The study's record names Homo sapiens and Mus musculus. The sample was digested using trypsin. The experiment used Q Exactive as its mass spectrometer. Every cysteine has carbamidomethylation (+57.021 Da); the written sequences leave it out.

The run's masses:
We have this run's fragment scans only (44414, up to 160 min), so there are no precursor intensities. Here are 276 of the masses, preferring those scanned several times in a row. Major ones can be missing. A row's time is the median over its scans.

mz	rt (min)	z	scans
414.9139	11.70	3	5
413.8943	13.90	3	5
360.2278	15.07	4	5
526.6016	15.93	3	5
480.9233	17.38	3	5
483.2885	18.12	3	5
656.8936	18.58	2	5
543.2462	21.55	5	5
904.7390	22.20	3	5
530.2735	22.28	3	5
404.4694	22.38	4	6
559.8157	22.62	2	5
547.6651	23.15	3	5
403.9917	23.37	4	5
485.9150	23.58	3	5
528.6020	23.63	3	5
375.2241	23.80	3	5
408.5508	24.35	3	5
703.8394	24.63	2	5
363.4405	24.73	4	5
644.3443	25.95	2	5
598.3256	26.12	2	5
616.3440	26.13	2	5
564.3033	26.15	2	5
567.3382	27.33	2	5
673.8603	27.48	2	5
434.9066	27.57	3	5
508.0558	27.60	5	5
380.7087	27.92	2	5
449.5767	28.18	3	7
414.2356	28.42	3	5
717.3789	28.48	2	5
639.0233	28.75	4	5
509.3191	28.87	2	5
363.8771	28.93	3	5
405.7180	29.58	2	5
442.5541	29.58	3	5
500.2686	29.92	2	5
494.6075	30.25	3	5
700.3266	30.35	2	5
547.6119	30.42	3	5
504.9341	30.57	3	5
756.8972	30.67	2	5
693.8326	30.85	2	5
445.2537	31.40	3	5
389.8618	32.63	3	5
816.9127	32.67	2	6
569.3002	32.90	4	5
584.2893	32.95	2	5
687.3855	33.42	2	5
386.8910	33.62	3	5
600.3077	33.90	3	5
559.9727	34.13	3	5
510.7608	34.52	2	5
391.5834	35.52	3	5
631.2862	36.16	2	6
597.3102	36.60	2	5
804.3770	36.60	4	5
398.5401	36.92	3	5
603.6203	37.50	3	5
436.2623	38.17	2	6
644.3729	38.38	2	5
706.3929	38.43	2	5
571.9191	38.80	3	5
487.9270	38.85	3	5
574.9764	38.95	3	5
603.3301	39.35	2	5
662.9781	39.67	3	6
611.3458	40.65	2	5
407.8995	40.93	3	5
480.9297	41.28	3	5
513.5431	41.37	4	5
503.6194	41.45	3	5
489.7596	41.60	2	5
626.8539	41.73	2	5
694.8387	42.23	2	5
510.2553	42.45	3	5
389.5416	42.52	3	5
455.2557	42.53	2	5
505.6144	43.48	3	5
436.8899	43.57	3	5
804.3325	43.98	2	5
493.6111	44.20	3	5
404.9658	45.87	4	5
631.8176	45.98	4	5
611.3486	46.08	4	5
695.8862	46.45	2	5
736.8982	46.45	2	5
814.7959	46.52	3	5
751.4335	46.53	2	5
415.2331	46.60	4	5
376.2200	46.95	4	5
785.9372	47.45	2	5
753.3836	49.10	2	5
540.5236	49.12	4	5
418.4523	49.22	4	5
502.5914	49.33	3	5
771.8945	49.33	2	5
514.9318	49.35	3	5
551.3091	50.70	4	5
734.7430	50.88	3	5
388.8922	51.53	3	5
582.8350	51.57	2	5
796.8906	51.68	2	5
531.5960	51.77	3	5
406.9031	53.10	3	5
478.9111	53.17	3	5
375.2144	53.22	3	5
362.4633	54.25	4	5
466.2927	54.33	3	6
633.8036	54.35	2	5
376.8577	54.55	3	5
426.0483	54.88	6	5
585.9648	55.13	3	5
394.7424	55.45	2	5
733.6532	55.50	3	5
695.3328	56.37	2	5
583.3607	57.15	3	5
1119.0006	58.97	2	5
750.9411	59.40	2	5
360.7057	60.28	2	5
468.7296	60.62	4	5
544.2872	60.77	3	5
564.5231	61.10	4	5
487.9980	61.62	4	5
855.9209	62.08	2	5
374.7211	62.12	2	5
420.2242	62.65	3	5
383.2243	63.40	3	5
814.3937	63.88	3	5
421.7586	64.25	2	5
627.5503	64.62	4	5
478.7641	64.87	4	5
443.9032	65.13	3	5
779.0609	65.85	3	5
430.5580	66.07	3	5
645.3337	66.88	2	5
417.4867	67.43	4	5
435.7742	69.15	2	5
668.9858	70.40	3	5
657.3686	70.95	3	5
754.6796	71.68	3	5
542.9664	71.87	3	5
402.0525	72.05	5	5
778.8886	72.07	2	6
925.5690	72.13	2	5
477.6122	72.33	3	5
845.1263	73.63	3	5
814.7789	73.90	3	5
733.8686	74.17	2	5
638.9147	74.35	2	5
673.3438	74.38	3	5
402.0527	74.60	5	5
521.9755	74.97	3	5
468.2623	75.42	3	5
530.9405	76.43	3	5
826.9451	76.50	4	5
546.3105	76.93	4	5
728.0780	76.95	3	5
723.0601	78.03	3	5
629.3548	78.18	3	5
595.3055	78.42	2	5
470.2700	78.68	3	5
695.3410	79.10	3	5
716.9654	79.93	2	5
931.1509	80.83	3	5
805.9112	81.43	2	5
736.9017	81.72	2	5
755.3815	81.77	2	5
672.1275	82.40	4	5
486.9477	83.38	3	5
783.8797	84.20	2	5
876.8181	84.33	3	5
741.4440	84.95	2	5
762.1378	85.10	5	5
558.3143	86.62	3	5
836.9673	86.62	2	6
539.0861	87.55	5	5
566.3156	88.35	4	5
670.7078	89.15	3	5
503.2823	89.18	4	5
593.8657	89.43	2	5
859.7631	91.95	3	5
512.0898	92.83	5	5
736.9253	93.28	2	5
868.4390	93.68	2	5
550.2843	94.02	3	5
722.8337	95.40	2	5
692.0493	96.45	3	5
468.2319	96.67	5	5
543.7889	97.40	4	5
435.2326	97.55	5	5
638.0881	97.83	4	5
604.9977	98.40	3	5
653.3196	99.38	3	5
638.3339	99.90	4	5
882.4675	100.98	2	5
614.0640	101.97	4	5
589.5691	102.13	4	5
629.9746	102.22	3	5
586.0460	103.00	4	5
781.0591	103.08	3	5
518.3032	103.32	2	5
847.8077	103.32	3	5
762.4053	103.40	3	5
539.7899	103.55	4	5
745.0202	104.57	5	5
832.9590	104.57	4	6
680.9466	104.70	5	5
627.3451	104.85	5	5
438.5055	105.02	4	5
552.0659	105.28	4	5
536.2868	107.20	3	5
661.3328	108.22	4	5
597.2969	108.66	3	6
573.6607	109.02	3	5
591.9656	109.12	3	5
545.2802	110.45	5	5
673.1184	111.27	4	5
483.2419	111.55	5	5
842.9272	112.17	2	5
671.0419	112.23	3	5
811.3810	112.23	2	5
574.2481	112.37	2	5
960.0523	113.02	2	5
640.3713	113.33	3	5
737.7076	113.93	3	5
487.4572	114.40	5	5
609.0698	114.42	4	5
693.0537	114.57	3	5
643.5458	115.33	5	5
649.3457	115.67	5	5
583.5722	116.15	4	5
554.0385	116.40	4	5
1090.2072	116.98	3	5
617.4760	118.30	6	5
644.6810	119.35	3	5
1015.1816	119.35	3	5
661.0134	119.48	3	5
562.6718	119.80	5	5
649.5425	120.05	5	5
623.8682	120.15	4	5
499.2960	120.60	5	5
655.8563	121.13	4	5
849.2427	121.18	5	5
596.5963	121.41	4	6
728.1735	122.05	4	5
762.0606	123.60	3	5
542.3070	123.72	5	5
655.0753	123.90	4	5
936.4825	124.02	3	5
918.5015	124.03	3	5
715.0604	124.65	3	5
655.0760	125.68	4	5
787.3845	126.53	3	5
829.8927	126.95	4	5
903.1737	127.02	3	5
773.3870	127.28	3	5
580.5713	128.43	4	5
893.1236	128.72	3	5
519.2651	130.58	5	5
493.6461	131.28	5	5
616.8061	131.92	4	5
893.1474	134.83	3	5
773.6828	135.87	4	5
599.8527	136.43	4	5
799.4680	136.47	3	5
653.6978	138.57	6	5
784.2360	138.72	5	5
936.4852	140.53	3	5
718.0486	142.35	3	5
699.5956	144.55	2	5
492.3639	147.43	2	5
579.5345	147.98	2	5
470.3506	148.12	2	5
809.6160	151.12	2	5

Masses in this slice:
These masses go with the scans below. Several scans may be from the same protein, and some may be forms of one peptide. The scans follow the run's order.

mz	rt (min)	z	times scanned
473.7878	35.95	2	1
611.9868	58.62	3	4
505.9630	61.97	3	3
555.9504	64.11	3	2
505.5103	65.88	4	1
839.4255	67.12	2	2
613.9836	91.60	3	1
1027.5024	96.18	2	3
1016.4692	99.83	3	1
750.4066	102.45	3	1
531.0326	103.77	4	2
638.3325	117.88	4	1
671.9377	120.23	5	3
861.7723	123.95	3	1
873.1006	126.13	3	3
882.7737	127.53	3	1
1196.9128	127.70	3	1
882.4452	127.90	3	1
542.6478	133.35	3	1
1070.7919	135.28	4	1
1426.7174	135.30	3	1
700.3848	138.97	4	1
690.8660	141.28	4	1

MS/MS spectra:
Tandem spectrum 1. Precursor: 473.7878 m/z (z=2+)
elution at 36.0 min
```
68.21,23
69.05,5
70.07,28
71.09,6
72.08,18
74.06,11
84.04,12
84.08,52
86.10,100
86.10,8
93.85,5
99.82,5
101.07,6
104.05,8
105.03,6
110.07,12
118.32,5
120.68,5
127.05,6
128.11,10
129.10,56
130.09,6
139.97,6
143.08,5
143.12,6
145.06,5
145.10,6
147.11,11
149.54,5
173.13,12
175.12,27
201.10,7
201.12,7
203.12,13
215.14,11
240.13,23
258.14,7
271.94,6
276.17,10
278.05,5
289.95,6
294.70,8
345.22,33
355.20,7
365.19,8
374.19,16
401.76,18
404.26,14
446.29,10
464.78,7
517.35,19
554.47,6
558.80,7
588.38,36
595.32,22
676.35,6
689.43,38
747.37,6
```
Matches: {"GSLTAIKTR": 0.99}
Ions assigned: 74.06: immonium T, 84.08: immonium K-NH3, 86.10: immonium L/I, 127.05: b2-H2O, 145.06: b2, 173.13: int. SL-CO, 175.12: y1, 201.12: int. SL, 215.14: int. LT, 240.13: b3-H2O, 258.14: b3, 276.17: y2, 294.70: y5++, 345.22: y6++, 401.76: y7++, 404.26: y3, 464.78: precursor-H2O++, 517.35: y4, 588.38: y5, 689.43: y6

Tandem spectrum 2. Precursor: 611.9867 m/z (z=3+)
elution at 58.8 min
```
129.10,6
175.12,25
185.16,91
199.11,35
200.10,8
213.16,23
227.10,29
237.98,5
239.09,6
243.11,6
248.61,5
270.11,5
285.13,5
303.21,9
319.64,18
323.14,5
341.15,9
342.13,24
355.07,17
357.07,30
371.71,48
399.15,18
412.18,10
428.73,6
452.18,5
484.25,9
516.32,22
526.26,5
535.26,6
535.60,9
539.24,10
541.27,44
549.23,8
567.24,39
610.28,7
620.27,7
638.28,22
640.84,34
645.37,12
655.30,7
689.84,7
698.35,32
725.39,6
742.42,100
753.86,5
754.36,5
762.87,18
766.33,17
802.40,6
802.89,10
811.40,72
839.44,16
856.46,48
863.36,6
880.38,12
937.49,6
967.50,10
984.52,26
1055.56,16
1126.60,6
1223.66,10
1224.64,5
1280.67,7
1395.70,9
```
Matches: {"VIPEDGPAAQNPENVKR": 0.99}
Ions assigned: 175.12: y1, 185.16: a2, 199.11: int. PE-CO, 200.10: int. AQ, 213.16: b2, 227.10: int. PE, 243.11: int. QN, 270.11: int. DGP, 303.21: y2, 323.14: int. NPE-H2O, 341.15: int. NPE, 342.13: int. PED, 371.71: y6++, 399.15: int. PEDG, 428.73: y7++, 484.25: y8-NH3++, 516.32: y4, 541.27: y15+++, 567.24: int. PEDGPA, 640.84: y12++, 645.37: y5, 689.84: y13-NH3++, 698.35: y13++, 725.39: y6-NH3, 742.42: y6, 753.86: y14-H2O++, 754.36: y14-NH3++, 762.87: y14++, 802.40: y15-H2O++, 802.89: y15-NH3++, 811.40: y15++, 839.44: y7-NH3, 856.46: y7, 967.50: y8-NH3, 984.52: y8, 1055.56: y9, 1126.60: y10, 1223.66: y11, 1280.67: y12, 1395.70: y13

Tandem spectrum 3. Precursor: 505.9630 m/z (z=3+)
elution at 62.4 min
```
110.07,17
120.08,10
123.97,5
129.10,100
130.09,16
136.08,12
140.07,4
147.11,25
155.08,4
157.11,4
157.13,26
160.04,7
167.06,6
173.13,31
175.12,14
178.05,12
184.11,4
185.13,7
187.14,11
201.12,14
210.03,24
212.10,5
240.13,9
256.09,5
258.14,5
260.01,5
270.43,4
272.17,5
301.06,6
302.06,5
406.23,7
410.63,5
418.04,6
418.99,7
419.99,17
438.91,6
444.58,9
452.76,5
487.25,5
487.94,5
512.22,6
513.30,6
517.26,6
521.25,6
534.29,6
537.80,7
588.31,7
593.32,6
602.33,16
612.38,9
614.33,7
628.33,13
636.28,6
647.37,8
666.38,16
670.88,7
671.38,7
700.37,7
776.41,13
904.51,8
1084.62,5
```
Matches: {"ALKEAVKEIQTSAK": 0.99}
Ions assigned: 129.10: y1-H2O, 130.09: y1-NH3, 147.11: y1, 157.13: a2, 185.13: b2, 201.12: y2-NH3, 406.23: y4, 444.58: y12+++, 452.76: y8++, 513.30: b5, 517.26: y5-NH3, 534.29: y5, 537.80: y10++, 593.32: y11-H2O++, 602.33: y11++, 647.37: y6, 666.38: y12++, 776.41: y7, 904.51: y8

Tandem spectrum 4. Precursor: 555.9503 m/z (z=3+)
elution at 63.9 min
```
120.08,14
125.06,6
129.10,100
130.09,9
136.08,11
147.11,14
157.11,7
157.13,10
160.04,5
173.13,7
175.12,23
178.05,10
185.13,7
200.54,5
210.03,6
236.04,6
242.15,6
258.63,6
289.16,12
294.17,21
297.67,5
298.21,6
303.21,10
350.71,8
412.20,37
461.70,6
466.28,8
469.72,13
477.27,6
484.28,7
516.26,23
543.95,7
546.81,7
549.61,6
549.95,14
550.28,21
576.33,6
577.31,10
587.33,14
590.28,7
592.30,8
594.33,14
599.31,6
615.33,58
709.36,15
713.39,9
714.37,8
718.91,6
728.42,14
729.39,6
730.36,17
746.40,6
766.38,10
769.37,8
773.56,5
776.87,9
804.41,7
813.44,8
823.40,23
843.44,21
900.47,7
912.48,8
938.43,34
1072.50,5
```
Matches: {"IMRDVIDGGDQYRK": 0.99}
Ions assigned: 129.10: y1-H2O, 130.09: y1-NH3, 136.08: immonium Y, 147.11: y1, 258.63: b4++, 289.16: y4-NH3++, 297.67: y4++, 303.21: y2, 412.20: y7++, 466.28: y3, 469.72: y8++, 484.28: int. RDVI, 516.26: b4, 549.95: precursor-H2O+++, 550.28: precursor-NH3+++, 576.33: y4-H2O, 577.31: y4-NH3, 587.33: a5, 594.33: y4, 615.33: b5, 709.36: y5, 728.42: b6, 766.38: y6, 776.87: y13++, 823.40: y7, 843.44: b7, 900.47: b8, 938.43: y8, 1072.50: b10

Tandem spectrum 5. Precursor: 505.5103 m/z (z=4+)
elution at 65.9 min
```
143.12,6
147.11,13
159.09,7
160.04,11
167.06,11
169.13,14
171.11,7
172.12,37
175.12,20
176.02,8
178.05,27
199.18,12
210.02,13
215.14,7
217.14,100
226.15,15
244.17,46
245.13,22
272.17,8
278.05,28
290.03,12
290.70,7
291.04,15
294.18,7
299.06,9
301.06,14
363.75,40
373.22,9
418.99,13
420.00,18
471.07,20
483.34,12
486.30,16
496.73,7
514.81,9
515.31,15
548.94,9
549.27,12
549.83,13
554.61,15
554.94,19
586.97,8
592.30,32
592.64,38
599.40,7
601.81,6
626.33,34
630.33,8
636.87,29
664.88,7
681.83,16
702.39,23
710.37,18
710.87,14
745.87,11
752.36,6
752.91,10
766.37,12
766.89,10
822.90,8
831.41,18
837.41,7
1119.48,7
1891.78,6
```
Matches: {"MLLGNKCDMDDKRVVPK": 0.99}
Ions assigned: 147.11: y1, 217.14: a2, 226.15: y2-H2O, 244.17: y2, 245.13: b2, 363.75: y6++, 483.34: int. KRVV, 554.61: y14+++, 554.94: y14+++ isotope, 592.30: y15+++, 592.64: y15+++ isotope, 601.81: y10++, 681.83: y11++, 745.87: y12++, 822.90: y14-NH3++, 831.41: y14++

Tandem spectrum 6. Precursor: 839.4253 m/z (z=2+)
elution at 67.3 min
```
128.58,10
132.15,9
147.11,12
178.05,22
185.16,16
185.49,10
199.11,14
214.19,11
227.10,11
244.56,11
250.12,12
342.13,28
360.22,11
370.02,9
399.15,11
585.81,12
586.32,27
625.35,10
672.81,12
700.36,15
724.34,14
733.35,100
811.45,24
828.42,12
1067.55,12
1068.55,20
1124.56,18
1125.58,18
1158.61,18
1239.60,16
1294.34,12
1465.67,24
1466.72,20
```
Against scan 2, this peptide measures about 156.10 Da lighter. Moved by the same mass: that scan's y2 to 147.11 (y1 here), y4 to 360.22 (y3 here), y6 to 586.32 (y5 here), y7 to 700.36 (y6 here), y8 to 828.42 (y7 here).
Matches: {"VIPEDGPAAQNPENVK": 0.99}
Ions assigned: 147.11: y1, 185.16: a2, 199.11: int. PE-CO, 227.10: int. PE, 342.13: int. PED, 360.22: y3, 399.15: int. PEDG, 586.32: y5, 700.36: y6, 724.34: y14-H2O++, 733.35: y14++, 828.42: y7, 1067.55: y10, 1124.56: y11, 1125.58: y11 isotope, 1239.60: y12, 1465.67: y14

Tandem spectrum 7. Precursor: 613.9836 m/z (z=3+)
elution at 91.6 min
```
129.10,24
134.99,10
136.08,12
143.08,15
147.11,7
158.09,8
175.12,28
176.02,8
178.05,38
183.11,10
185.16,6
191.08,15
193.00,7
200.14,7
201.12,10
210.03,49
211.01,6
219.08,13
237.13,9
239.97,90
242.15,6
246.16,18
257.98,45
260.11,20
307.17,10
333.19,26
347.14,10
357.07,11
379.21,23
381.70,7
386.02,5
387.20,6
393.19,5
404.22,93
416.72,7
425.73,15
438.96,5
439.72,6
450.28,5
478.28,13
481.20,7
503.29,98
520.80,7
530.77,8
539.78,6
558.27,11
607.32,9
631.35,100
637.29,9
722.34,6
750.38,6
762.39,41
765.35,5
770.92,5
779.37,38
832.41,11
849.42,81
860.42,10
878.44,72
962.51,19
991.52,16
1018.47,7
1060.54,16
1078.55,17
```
Matches: {"LQHVEDGVLSMQVASAR": 0.99}
Ions assigned: 158.09: y1-NH3, 175.12: y1, 183.11: int. LS-H2O, 191.08: int. SM-CO, 201.12: int. LS, 219.08: int. SM, 237.13: int. HV, 242.15: b2, 246.16: y2, 260.11: int. MQ, 307.17: y6-H2O++, 333.19: y3, 347.14: int. SMQ, 379.21: b3, 381.70: y7++, 387.20: y4-NH3, 404.22: y4, 439.72: b8++, 450.28: a4, 478.28: b4, 481.20: int. HVED, 503.29: y5, 530.77: b10-H2O++, 539.78: b10++, 607.32: b5, 631.35: y6, 722.34: b6, 762.39: y7, 779.37: b7, 849.42: y8, 860.42: b8-H2O, 878.44: b8, 962.51: y9, 991.52: b9, 1060.54: b10-H2O, 1078.55: b10

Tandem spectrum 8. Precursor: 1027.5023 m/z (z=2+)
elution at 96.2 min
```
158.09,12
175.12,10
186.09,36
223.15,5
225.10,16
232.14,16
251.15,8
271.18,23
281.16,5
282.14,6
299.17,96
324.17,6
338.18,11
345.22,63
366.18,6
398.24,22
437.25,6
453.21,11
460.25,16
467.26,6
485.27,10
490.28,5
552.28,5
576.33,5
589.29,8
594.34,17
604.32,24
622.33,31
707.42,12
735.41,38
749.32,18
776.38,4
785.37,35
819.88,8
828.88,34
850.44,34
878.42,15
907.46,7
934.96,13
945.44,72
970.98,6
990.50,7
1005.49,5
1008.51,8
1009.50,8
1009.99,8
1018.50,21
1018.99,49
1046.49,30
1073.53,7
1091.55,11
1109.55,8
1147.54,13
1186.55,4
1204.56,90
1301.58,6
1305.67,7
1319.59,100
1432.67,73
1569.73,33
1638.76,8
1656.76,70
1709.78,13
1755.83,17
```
Matches: {"NALVSHLDGTTPVCEDIGR": 0.99}
Ions assigned: 158.09: a2, 175.12: y1, 186.09: b2, 223.15: int. HL-CO, 225.10: int. SH, 232.14: y2, 251.15: int. HL, 271.18: a3, 281.16: b3-H2O, 282.14: b3-NH3, 299.17: b3, 324.17: int. VSH, 338.18: int. SHL, 345.22: y3, 366.18: int. HLD, 398.24: b4, 437.25: int. LVSH, 453.21: int. SHLD, 460.25: y4, 467.26: b5-H2O, 485.27: b5, 589.29: y5, 594.34: a6, 604.32: b6-H2O, 622.33: b6, 707.42: a7, 735.41: b7, 749.32: y6, 785.37: y14++, 819.88: y15-H2O++, 828.88: y15++, 850.44: b8, 878.42: y16++, 907.46: b9, 934.96: y17++, 945.44: y8, 990.50: b10-H2O, 1008.51: b10, 1018.50: precursor-H2O++, 1018.99: precursor-NH3++, 1046.49: y9, 1091.55: b11-H2O, 1109.55: b11, 1147.54: y10, 1186.55: y11-H2O, 1204.56: y11, 1301.58: y12-H2O, 1305.67: b13, 1319.59: y12, 1432.67: y13, 1569.73: y14, 1638.76: y15-H2O, 1656.76: y15, 1709.78: b16, 1755.83: y16

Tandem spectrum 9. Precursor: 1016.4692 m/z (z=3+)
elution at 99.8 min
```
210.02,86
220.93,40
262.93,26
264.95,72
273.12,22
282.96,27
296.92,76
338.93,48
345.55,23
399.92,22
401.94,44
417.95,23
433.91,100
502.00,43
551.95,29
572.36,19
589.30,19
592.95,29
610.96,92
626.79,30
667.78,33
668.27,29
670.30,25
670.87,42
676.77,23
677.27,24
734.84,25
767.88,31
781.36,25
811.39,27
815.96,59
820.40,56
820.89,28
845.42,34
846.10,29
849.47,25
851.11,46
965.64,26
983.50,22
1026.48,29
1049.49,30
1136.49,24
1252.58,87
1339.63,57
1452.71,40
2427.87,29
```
Matches: {"SGQCSGCGKTIESIQLSPEEYECLKGK selected as M+2": 0.50, "SGQCSGCGKTIESIQ[+0.9840]LSPEEYECLKGK selected as M+1": 0.10}
Ions assigned under the best match: 273.12: b3, 626.79: y10++, 667.78: b13-H2O++, 668.27: b13-NH3++, 670.30: y11++, 1026.48: y8, 1136.49: b11, 1252.58: y10, 1339.63: y11, 1452.71: y12

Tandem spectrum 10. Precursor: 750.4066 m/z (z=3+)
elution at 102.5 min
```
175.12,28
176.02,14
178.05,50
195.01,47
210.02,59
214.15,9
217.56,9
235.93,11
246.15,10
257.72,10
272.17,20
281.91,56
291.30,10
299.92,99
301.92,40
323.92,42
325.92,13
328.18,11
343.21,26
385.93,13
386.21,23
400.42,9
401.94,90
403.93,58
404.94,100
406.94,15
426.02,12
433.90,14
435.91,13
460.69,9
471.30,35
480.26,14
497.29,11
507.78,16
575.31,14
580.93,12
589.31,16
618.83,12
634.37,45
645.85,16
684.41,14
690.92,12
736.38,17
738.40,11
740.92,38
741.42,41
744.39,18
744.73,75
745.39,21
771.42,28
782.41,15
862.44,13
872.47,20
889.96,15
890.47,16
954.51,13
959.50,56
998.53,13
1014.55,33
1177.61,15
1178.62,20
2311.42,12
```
Matches: {"KLSRADLTEYLSTHYKAPR": 0.99}
Ions assigned: 175.12: y1, 272.17: y2, 343.21: y3, 386.21: y6++, 471.30: y4, 480.26: y8++, 507.78: b9++, 589.31: b10++, 634.37: y5, 645.85: b11++, 744.39: precursor-H2O+++, 744.73: precursor-NH3+++, 771.42: y6, 872.47: y7, 889.96: b15++, 959.50: y8, 1014.55: b9, 1177.61: b10, 1178.62: b10 isotope

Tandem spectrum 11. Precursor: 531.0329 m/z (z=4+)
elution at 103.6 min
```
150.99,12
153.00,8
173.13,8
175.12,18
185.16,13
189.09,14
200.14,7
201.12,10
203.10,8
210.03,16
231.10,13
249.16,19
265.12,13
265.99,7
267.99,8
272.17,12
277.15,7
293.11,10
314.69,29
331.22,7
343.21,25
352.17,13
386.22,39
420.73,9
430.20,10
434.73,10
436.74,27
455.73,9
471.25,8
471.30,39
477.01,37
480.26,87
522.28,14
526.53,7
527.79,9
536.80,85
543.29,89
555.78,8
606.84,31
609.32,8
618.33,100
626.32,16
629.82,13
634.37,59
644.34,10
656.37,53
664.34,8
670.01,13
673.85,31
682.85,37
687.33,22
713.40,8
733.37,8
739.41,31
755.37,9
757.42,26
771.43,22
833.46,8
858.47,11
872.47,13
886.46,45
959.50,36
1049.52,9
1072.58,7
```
Relative to scan 10, the neutral mass is about 128.10 Da lighter. The peaks in common include scan 10's y3, y4, y5, y6, y6++, y7, y8 and y8++. Shifted by that mass: scan 10's b9 to 886.46 (b8 here), b10 to 1049.52 (b9 here).
Matches: {"LSRADLTEYLSTHYKAPR": 0.99}
Ions assigned: 173.13: a2, 175.12: y1, 189.09: int. ST, 200.14: int. KA, 201.12: b2, 203.10: int. TE-CO, 231.10: int. TE, 249.16: int. YL-CO, 265.12: int. EY-CO, 272.17: y2, 277.15: int. YL, 293.11: int. EY, 343.21: y3, 386.22: y6++, 430.20: int. SRAD, 434.73: b8-H2O++, 436.74: y7++, 471.25: y8-H2O++, 471.30: y4, 480.26: y8++, 526.53: precursor-H2O++++, 527.79: y9-H2O++, 536.80: y9++, 543.29: b5, 609.32: y10-H2O++, 618.33: y10++, 634.37: y5, 656.37: b6, 670.01: y17+++, 673.85: y11-H2O++, 682.85: y11++, 733.37: y12++, 739.41: b7-H2O, 757.42: b7, 771.43: y6, 858.47: a8, 872.47: y7, 886.46: b8, 959.50: y8, 1049.52: b9, 1072.58: y9

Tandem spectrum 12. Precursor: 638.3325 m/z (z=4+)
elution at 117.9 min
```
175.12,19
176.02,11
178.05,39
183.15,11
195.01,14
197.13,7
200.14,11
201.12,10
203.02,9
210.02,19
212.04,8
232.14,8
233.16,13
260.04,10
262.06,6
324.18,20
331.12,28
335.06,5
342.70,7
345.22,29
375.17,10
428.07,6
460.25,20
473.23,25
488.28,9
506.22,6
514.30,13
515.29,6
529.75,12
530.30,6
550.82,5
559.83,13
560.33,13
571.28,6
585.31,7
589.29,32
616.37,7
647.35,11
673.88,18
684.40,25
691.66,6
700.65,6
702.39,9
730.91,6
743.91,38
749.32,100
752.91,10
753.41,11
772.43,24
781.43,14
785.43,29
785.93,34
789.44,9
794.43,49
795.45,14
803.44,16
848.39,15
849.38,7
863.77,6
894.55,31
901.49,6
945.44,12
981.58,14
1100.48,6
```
Compared with scan 8, this peptide measures about 496.31 Da heavier. Recurring here: scan 8's y1, y2, y3, y4, y5, y6 and y8. Shifted by that mass: that scan's b4 to 894.55 (b8 here), b5 to 981.58 (b9 here).
Matches: {"NILRNALVSHLDGTTPVCEDIGR": 0.99}
Ions assigned: 175.12: y1, 197.13: int. PV, 200.14: a2, 232.14: y2, 345.22: y3, 375.17: y6++, 460.25: y4, 473.23: y8++, 550.82: b10-H2O++, 559.83: b10++, 560.33: b10++ isotope, 571.28: y5-H2O, 589.29: y5, 616.37: b11++, 673.88: b12++, 702.39: b13++, 743.91: b14-H2O++, 749.32: y6, 752.91: b14++, 753.41: b14++ isotope, 794.43: b15-H2O++, 803.44: b15++, 848.39: y7, 894.55: b8, 901.49: b17++, 945.44: y8, 981.58: b9

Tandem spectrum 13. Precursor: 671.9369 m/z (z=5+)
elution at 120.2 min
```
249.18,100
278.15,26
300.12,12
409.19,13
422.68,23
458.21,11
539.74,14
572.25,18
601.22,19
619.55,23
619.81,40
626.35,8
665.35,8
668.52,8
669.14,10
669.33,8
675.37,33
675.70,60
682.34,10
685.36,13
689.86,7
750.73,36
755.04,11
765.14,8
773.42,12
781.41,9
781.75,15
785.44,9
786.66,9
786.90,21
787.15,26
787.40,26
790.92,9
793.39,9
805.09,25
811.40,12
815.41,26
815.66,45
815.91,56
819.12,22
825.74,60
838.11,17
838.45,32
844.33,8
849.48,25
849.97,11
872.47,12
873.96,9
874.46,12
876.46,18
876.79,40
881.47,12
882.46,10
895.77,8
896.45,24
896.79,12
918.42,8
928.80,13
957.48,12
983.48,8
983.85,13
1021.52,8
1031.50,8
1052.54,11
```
Matches: {"PDSWDKDVYPEPPRRTPVQPNPIVYMMK": 0.90}
Ions assigned: 278.15: y2, 300.12: b3, 409.19: y3, 422.68: b7++, 572.25: y4, 601.22: b5, 668.52: precursor-NH3^5, 675.37: y17+++, 675.70: y17+++ isotope, 750.73: y19+++, 805.09: y20+++, 825.74: b21+++, 838.11: y21+++, 838.45: y21+++ isotope, 844.33: b7, 876.46: y22+++, 876.79: y22+++ isotope, 881.47: y7, 895.77: b23+++, 928.80: b24+++, 957.48: y24+++

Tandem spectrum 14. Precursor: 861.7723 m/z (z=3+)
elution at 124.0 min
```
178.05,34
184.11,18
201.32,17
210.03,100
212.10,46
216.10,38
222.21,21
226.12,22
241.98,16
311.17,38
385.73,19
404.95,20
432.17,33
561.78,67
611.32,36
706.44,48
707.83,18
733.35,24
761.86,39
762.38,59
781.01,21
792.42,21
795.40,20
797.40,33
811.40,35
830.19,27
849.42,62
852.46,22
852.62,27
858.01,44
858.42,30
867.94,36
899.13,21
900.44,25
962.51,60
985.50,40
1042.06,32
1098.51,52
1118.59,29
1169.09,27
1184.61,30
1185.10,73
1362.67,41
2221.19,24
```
Compared with scan 7, the neutral mass is about 743.37 Da heavier. Recurring here: scan 7's y7, y8 and y9. Shifted by that mass, divided by the ion's charge: that scan's b2 to 985.50 (b9 here), b8++ to 811.40 (b15++ here).
Matches: {"SQGLDSRLQHVEDGVLSMQVASAR": 0.90}
Ions assigned: 216.10: b2, 561.78: b10++, 611.32: b11++, 733.35: b13++, 761.86: b14++, 762.38: y7, 811.40: b15++, 849.42: y8, 867.94: b16++, 962.51: y9, 985.50: b9, 1042.06: y19++, 1118.59: y11, 1184.61: y22++, 1362.67: y13

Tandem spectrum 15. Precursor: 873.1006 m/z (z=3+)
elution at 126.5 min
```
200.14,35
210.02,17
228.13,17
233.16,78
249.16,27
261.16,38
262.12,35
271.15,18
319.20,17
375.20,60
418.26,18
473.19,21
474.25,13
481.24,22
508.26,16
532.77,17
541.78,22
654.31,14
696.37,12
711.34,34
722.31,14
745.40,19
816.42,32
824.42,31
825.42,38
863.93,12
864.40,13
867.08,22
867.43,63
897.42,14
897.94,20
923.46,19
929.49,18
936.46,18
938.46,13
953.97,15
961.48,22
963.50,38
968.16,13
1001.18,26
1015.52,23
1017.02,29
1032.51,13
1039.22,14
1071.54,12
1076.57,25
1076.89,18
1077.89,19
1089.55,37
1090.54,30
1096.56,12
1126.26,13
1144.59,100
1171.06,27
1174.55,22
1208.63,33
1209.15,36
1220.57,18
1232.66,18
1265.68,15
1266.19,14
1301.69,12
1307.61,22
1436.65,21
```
Matches: {"NRPGSALEKEVESMGAHLNAYSTR": 0.99}
Ions assigned: 271.15: b2, 481.24: y8++, 532.77: b10-H2O++, 541.78: b10++, 654.31: y12++, 696.37: b7, 711.34: y6, 824.42: y7, 825.42: b8, 867.08: precursor-H2O+++, 867.43: precursor-NH3+++, 897.42: b17++, 953.97: b18++, 961.48: y8, 1032.51: y9, 1071.54: y10-H2O, 1089.55: y10, 1220.57: y11, 1307.61: y12, 1436.65: y13

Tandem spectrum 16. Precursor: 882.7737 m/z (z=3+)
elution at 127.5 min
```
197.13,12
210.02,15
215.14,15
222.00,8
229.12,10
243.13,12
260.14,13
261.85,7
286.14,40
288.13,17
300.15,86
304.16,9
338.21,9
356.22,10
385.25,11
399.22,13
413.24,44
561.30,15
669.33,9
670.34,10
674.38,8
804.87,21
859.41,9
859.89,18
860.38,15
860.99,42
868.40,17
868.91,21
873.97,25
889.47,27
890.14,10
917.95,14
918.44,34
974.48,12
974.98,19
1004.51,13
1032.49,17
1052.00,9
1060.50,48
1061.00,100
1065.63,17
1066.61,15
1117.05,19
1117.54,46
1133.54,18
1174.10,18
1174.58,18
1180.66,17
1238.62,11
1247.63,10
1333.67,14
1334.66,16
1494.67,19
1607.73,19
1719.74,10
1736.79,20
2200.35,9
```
Matches: {"AVELLGDIVQN[+0.9840]CSLEDSQIEKER": 0.45, "AVELLGDIVQ[+0.9840]NCSLEDSQIEKER": 0.05}
Ions assigned under the best match: 215.14: int. EL-CO, 243.13: int. EL, 300.15: b3, 304.16: y2, 338.21: int. ELL-H2O, 356.22: int. ELL, 385.25: a4, 413.24: b4, 561.30: y4, 674.38: y5, 804.87: y13++, 859.89: y14-H2O++, 860.38: y14-NH3++, 868.91: y14++, 889.47: y7, 918.44: y15++, 974.98: y16++, 1004.51: y8, 1032.49: y17++, 1052.00: y18-H2O++, 1061.00: y18++, 1117.54: y19++, 1133.54: y9, 1174.10: y20++, 1238.62: y21++, 1333.67: y11, 1719.74: y14-NH3, 1736.79: y14

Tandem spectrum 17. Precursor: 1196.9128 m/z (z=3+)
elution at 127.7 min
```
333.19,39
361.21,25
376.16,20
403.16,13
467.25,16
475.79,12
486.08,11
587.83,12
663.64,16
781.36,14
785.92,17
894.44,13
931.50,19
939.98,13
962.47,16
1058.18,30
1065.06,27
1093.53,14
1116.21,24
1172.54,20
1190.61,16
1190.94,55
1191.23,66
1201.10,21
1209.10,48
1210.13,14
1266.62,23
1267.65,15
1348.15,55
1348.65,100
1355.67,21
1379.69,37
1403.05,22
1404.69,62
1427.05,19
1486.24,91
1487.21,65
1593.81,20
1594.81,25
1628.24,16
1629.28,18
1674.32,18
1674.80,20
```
Matches: {"EICSKYIYDQCPAVAGYGPIEQLPDYNRIR": 0.90}
Ions assigned: 361.21: y5++, 376.16: int. CSK, 403.16: b3, 467.25: y7++, 587.83: y9++, 781.36: b6, 785.92: y13++, 894.44: b7, 1065.06: y19++, 1116.21: y28+++, 1172.54: b9, 1191.23: precursor-NH3+++, 1209.10: y21++, 1266.62: y22++, 1348.15: y23++, 1348.65: y23++ isotope, 1404.69: y24++, 1486.24: y25++, 1593.81: y27++

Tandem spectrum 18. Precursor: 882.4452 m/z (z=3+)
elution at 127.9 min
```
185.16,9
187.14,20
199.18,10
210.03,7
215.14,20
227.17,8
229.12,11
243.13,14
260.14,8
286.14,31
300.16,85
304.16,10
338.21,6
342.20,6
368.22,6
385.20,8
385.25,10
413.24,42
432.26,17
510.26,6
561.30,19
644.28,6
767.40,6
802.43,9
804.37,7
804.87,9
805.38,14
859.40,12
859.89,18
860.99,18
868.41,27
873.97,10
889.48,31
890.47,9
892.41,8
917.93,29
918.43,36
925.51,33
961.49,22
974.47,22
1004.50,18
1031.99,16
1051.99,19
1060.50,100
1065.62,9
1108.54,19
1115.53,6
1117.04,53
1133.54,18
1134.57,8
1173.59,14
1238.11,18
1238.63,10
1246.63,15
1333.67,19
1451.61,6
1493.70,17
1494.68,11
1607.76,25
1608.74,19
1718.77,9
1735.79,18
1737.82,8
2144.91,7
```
Matches: {"AVELLGDIVQNCSLEDSQIEKER": 0.99}
Ions assigned: 199.18: int. LL-CO, 215.14: int. EL-CO, 227.17: int. LL, 229.12: int. VE, 243.13: int. EL, 286.14: int. LGD, 300.16: b3, 304.16: y2, 342.20: int. VEL, 413.24: b4, 432.26: y3, 561.30: y4, 802.43: y6, 804.37: y13++, 804.87: y13++ isotope, 859.40: y14-H2O++, 859.89: y14-NH3++, 868.41: y14++, 889.48: y7, 917.93: y15++, 918.43: y15++ isotope, 974.47: y16++, 1004.50: y8, 1031.99: y17++, 1051.99: y18-NH3++, 1060.50: y18++, 1108.54: y19-NH3++, 1115.53: y9-H2O, 1117.04: y19++, 1133.54: y9, 1173.59: y20++, 1238.11: y21++, 1246.63: y10, 1333.67: y11, 1493.70: y12, 1718.77: y14-NH3, 1735.79: y14

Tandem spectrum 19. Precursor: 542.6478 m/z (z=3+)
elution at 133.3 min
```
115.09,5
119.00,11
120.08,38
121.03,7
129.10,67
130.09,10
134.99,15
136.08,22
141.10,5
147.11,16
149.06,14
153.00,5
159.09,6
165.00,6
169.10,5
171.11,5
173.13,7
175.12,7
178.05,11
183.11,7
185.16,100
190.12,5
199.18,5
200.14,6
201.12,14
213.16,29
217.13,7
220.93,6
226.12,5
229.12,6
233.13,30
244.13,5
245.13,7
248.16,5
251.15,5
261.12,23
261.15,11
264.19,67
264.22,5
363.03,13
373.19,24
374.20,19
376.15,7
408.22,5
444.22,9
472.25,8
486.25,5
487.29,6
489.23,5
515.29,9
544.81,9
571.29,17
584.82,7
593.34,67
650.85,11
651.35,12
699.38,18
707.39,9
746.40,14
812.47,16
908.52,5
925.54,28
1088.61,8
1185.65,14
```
Matches: {"LVLDPYLLKYFNK": 0.99}
Ions assigned: 120.08: immonium F, 129.10: y1-H2O, 130.09: y1-NH3, 136.08: immonium Y, 147.11: y1, 185.16: a2, 201.12: int. LD-CO, 213.16: b2, 229.12: int. LD, 233.13: int. PY-CO, 244.13: y2-NH3, 261.12: int. PY, 261.15: y2, 374.20: int. PYL, 376.15: int. DPY, 408.22: y3, 487.29: int. PYLL, 489.23: int. LDPY, 544.81: y8++, 571.29: y4, 584.82: y9-NH3++, 593.34: y9++, 650.85: y10++, 651.35: y10++ isotope, 699.38: y5, 707.39: y11++, 812.47: y6, 908.52: y7-NH3, 925.54: y7, 1088.61: y8, 1185.65: y9

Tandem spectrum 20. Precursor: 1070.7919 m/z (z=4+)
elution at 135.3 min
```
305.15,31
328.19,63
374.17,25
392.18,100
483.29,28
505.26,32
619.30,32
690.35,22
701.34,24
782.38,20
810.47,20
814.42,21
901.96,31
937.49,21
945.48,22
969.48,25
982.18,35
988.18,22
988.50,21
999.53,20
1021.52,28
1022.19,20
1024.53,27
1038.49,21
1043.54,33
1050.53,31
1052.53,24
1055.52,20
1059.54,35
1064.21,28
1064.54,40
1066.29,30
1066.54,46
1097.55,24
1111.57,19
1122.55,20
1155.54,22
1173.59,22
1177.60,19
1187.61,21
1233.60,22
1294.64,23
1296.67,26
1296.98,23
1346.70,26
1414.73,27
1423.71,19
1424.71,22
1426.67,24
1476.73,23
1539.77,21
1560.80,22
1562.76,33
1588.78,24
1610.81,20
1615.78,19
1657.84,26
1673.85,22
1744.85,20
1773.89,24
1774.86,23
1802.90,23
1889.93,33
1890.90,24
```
Matches: {"VIDPVTGKPCAGTTYLESPLSSETTQLSKNLEELNISSAQ selected as M+2": 0.75, "VIDPVTGKPCAGTTYLESPLSSETTQLSKN[+0.9840]LEELNISSAQ selected as M+1": 0.10}
Ions assigned under the best match: 305.15: y3, 328.19: b3, 374.17: y4-H2O, 392.18: y4, 483.29: int. PVTGK, 505.26: y5, 619.30: y6, 690.35: b14-H2O++, 810.47: b8, 901.96: b17++, 945.48: b18++, 988.50: y37++++, 1050.53: b20++, 1177.60: b12-H2O, 1294.64: b25-NH3++, 1296.67: b13, 1414.73: y13-H2O, 1423.71: b27++, 1560.80: b15, 1673.85: b16, 1773.89: b33++, 1802.90: b17, 1889.93: b18

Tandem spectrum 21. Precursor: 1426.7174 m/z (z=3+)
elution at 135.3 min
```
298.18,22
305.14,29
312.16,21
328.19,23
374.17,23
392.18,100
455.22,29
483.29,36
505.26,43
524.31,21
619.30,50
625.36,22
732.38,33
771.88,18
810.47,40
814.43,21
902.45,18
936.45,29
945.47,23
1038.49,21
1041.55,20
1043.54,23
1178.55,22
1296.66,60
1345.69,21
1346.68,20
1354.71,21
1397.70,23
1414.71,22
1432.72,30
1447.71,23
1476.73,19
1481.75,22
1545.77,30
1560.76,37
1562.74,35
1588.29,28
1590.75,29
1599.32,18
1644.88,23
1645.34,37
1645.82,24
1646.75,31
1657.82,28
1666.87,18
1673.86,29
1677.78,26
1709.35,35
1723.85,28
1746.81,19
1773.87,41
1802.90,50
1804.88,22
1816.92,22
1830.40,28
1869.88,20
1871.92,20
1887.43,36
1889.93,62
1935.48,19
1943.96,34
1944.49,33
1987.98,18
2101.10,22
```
Matches: {"VIDPVTGKPCAGTTYLESPLSSETTQLSKNLEELNISSAQ": 0.90}
Ions assigned: 298.18: int. PVT, 305.14: y3, 312.16: int. DPV, 328.19: b3, 374.17: y4-H2O, 392.18: y4, 483.29: int. PVTGK, 505.26: y5, 524.31: b5, 619.30: y6, 625.36: b6, 732.38: y7, 771.88: b15-H2O++, 810.47: b8, 936.45: b18-H2O++, 945.47: b18++, 1296.66: b13, 1345.69: y12, 1397.70: b14, 1414.71: y13-H2O, 1432.72: y13, 1560.76: b15, 1588.29: b30++, 1673.86: b16, 1677.78: y31-NH3++, 1709.35: b32++, 1773.87: b33++, 1802.90: b17, 1830.40: b34++, 1871.92: b18-H2O, 1887.43: b35++, 1889.93: b18, 1935.48: b36-NH3++, 1943.96: b36++, 1987.98: y18-NH3

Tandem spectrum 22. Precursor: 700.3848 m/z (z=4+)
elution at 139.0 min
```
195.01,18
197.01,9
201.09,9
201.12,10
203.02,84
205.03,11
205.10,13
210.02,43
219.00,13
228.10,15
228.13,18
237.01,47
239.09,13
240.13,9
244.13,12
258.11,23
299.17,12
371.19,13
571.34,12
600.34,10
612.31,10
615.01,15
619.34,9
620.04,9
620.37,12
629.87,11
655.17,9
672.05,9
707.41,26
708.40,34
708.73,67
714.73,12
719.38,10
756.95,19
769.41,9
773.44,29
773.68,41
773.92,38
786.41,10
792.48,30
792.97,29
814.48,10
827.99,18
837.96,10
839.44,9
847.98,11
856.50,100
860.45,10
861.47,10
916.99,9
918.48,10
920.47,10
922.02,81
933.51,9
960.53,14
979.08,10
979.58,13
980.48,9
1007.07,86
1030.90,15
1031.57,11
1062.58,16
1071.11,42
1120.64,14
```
Matches: {"STGEALVQGLMGAAVTLKNLTGLNQRR": 0.90}
Ions assigned: 228.10: b3-H2O, 258.11: int. GEA, 299.17: int. QGL, 371.19: int. GEAL, 571.34: y16+++, 615.01: y17+++, 707.41: y12++, 756.95: y13++, 786.41: b8, 792.48: y14++, 827.99: y15++, 847.98: y16-NH3++, 856.50: y16++, 922.02: y17++, 1007.07: y19++, 1062.58: y20-NH3++, 1071.11: y20++, 1120.64: y21++

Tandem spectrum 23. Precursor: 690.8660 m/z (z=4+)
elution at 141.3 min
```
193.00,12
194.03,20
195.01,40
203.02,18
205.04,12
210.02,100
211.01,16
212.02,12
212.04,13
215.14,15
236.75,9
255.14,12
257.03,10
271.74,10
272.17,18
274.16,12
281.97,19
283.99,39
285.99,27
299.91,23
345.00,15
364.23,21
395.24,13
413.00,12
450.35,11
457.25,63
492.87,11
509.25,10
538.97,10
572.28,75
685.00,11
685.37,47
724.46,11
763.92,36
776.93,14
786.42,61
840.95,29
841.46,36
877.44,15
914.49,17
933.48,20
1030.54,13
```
Matches: {"ILHIKHWLDSPWPGFFTLDGQPR": 0.90}
Ions assigned: 215.14: int. TL, 255.14: y2-NH3, 272.17: y2, 364.23: b3, 457.25: y4, 572.28: y5, 685.37: y6, 724.46: b6-H2O, 763.92: b12++, 786.42: y7, 840.95: b14++, 841.46: b14++ isotope, 914.49: b15++, 933.48: y8

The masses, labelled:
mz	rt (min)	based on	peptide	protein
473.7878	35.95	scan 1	GSLTAIKTR	TIMM17A
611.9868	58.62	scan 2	VIPEDGPAAQNPENVKR	OGDH
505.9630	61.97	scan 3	ALKEAVKEIQTSAK	CKAP4
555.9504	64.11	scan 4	IMRDVIDGGDQYRK	PRORP
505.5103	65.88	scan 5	MLLGNKCDMDDKRVVPK	RAB10
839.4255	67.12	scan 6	VIPEDGPAAQNPENVK	OGDH
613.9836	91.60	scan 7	LQHVEDGVLSMQVASAR	CKAP4
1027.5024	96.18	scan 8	NALVSHLDGTTPVCEDIGR	UQCRC1
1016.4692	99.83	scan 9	SGQCSGCGKTIESIQLSPEEYECLKGK selected as M+2 (uncertain)	PRORP, if the peptide is right
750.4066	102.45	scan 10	KLSRADLTEYLSTHYKAPR	UQCRC1
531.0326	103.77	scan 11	LSRADLTEYLSTHYKAPR	UQCRC1
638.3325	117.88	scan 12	NILRNALVSHLDGTTPVCEDIGR	UQCRC1
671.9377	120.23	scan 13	PDSWDKDVYPEPPRRTPVQPNPIVYMMK	NDUFB10
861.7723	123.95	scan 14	SQGLDSRLQHVEDGVLSMQVASAR	CKAP4
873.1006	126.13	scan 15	NRPGSALEKEVESMGAHLNAYSTR	UQCRC1
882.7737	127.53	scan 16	AVELLGDIVQN[+0.9840]CSLEDSQIEKER (only a guess)	UQCRC1, if the peptide is right
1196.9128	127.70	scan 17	EICSKYIYDQCPAVAGYGPIEQLPDYNRIR	UQCRC1
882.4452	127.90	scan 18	AVELLGDIVQNCSLEDSQIEKER	UQCRC1
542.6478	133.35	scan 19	LVLDPYLLKYFNK	MRPS17
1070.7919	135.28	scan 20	VIDPVTGKPCAGTTYLESPLSSETTQLSKNLEELNISSAQ selected as M+2 (uncertain)	MRPS17
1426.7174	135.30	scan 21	VIDPVTGKPCAGTTYLESPLSSETTQLSKNLEELNISSAQ	MRPS17
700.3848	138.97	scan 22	STGEALVQGLMGAAVTLKNLTGLNQRR	COQ9
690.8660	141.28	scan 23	ILHIKHWLDSPWPGFFTLDGQPR	OGDH

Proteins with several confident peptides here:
- Scans 2, 6 and 23: 3 peptides of 2-oxoglutarate dehydrogenase complex component E1 (OGDH, Q02218). These scans cover residues 578-600 and 884-900 of its 1023 residues.
- Scans 3, 7 and 14: 3 peptides of Cytoskeleton-associated protein 4 (CKAP4, Q07065). These scans cover residues 288-301 and 406-429 of its 602 residues.
- Scans 8, 10, 11, 12, 15, 17 and 18: 7 peptides of Cytochrome b-c1 complex subunit 1, mitochondrial (UQCRC1, P31930). These scans cover residues 103-126, 143-165, 210-228, 393-415 and 443-472 of its 480 residues. Scan 16 may belong here too.
- Scans 19, 20 and 21: 2 peptides of Small ribosomal subunit protein uS17m (MRPS17, Q9Y2R5). These scans cover residues 33-45 and 91-130 of its 130 residues.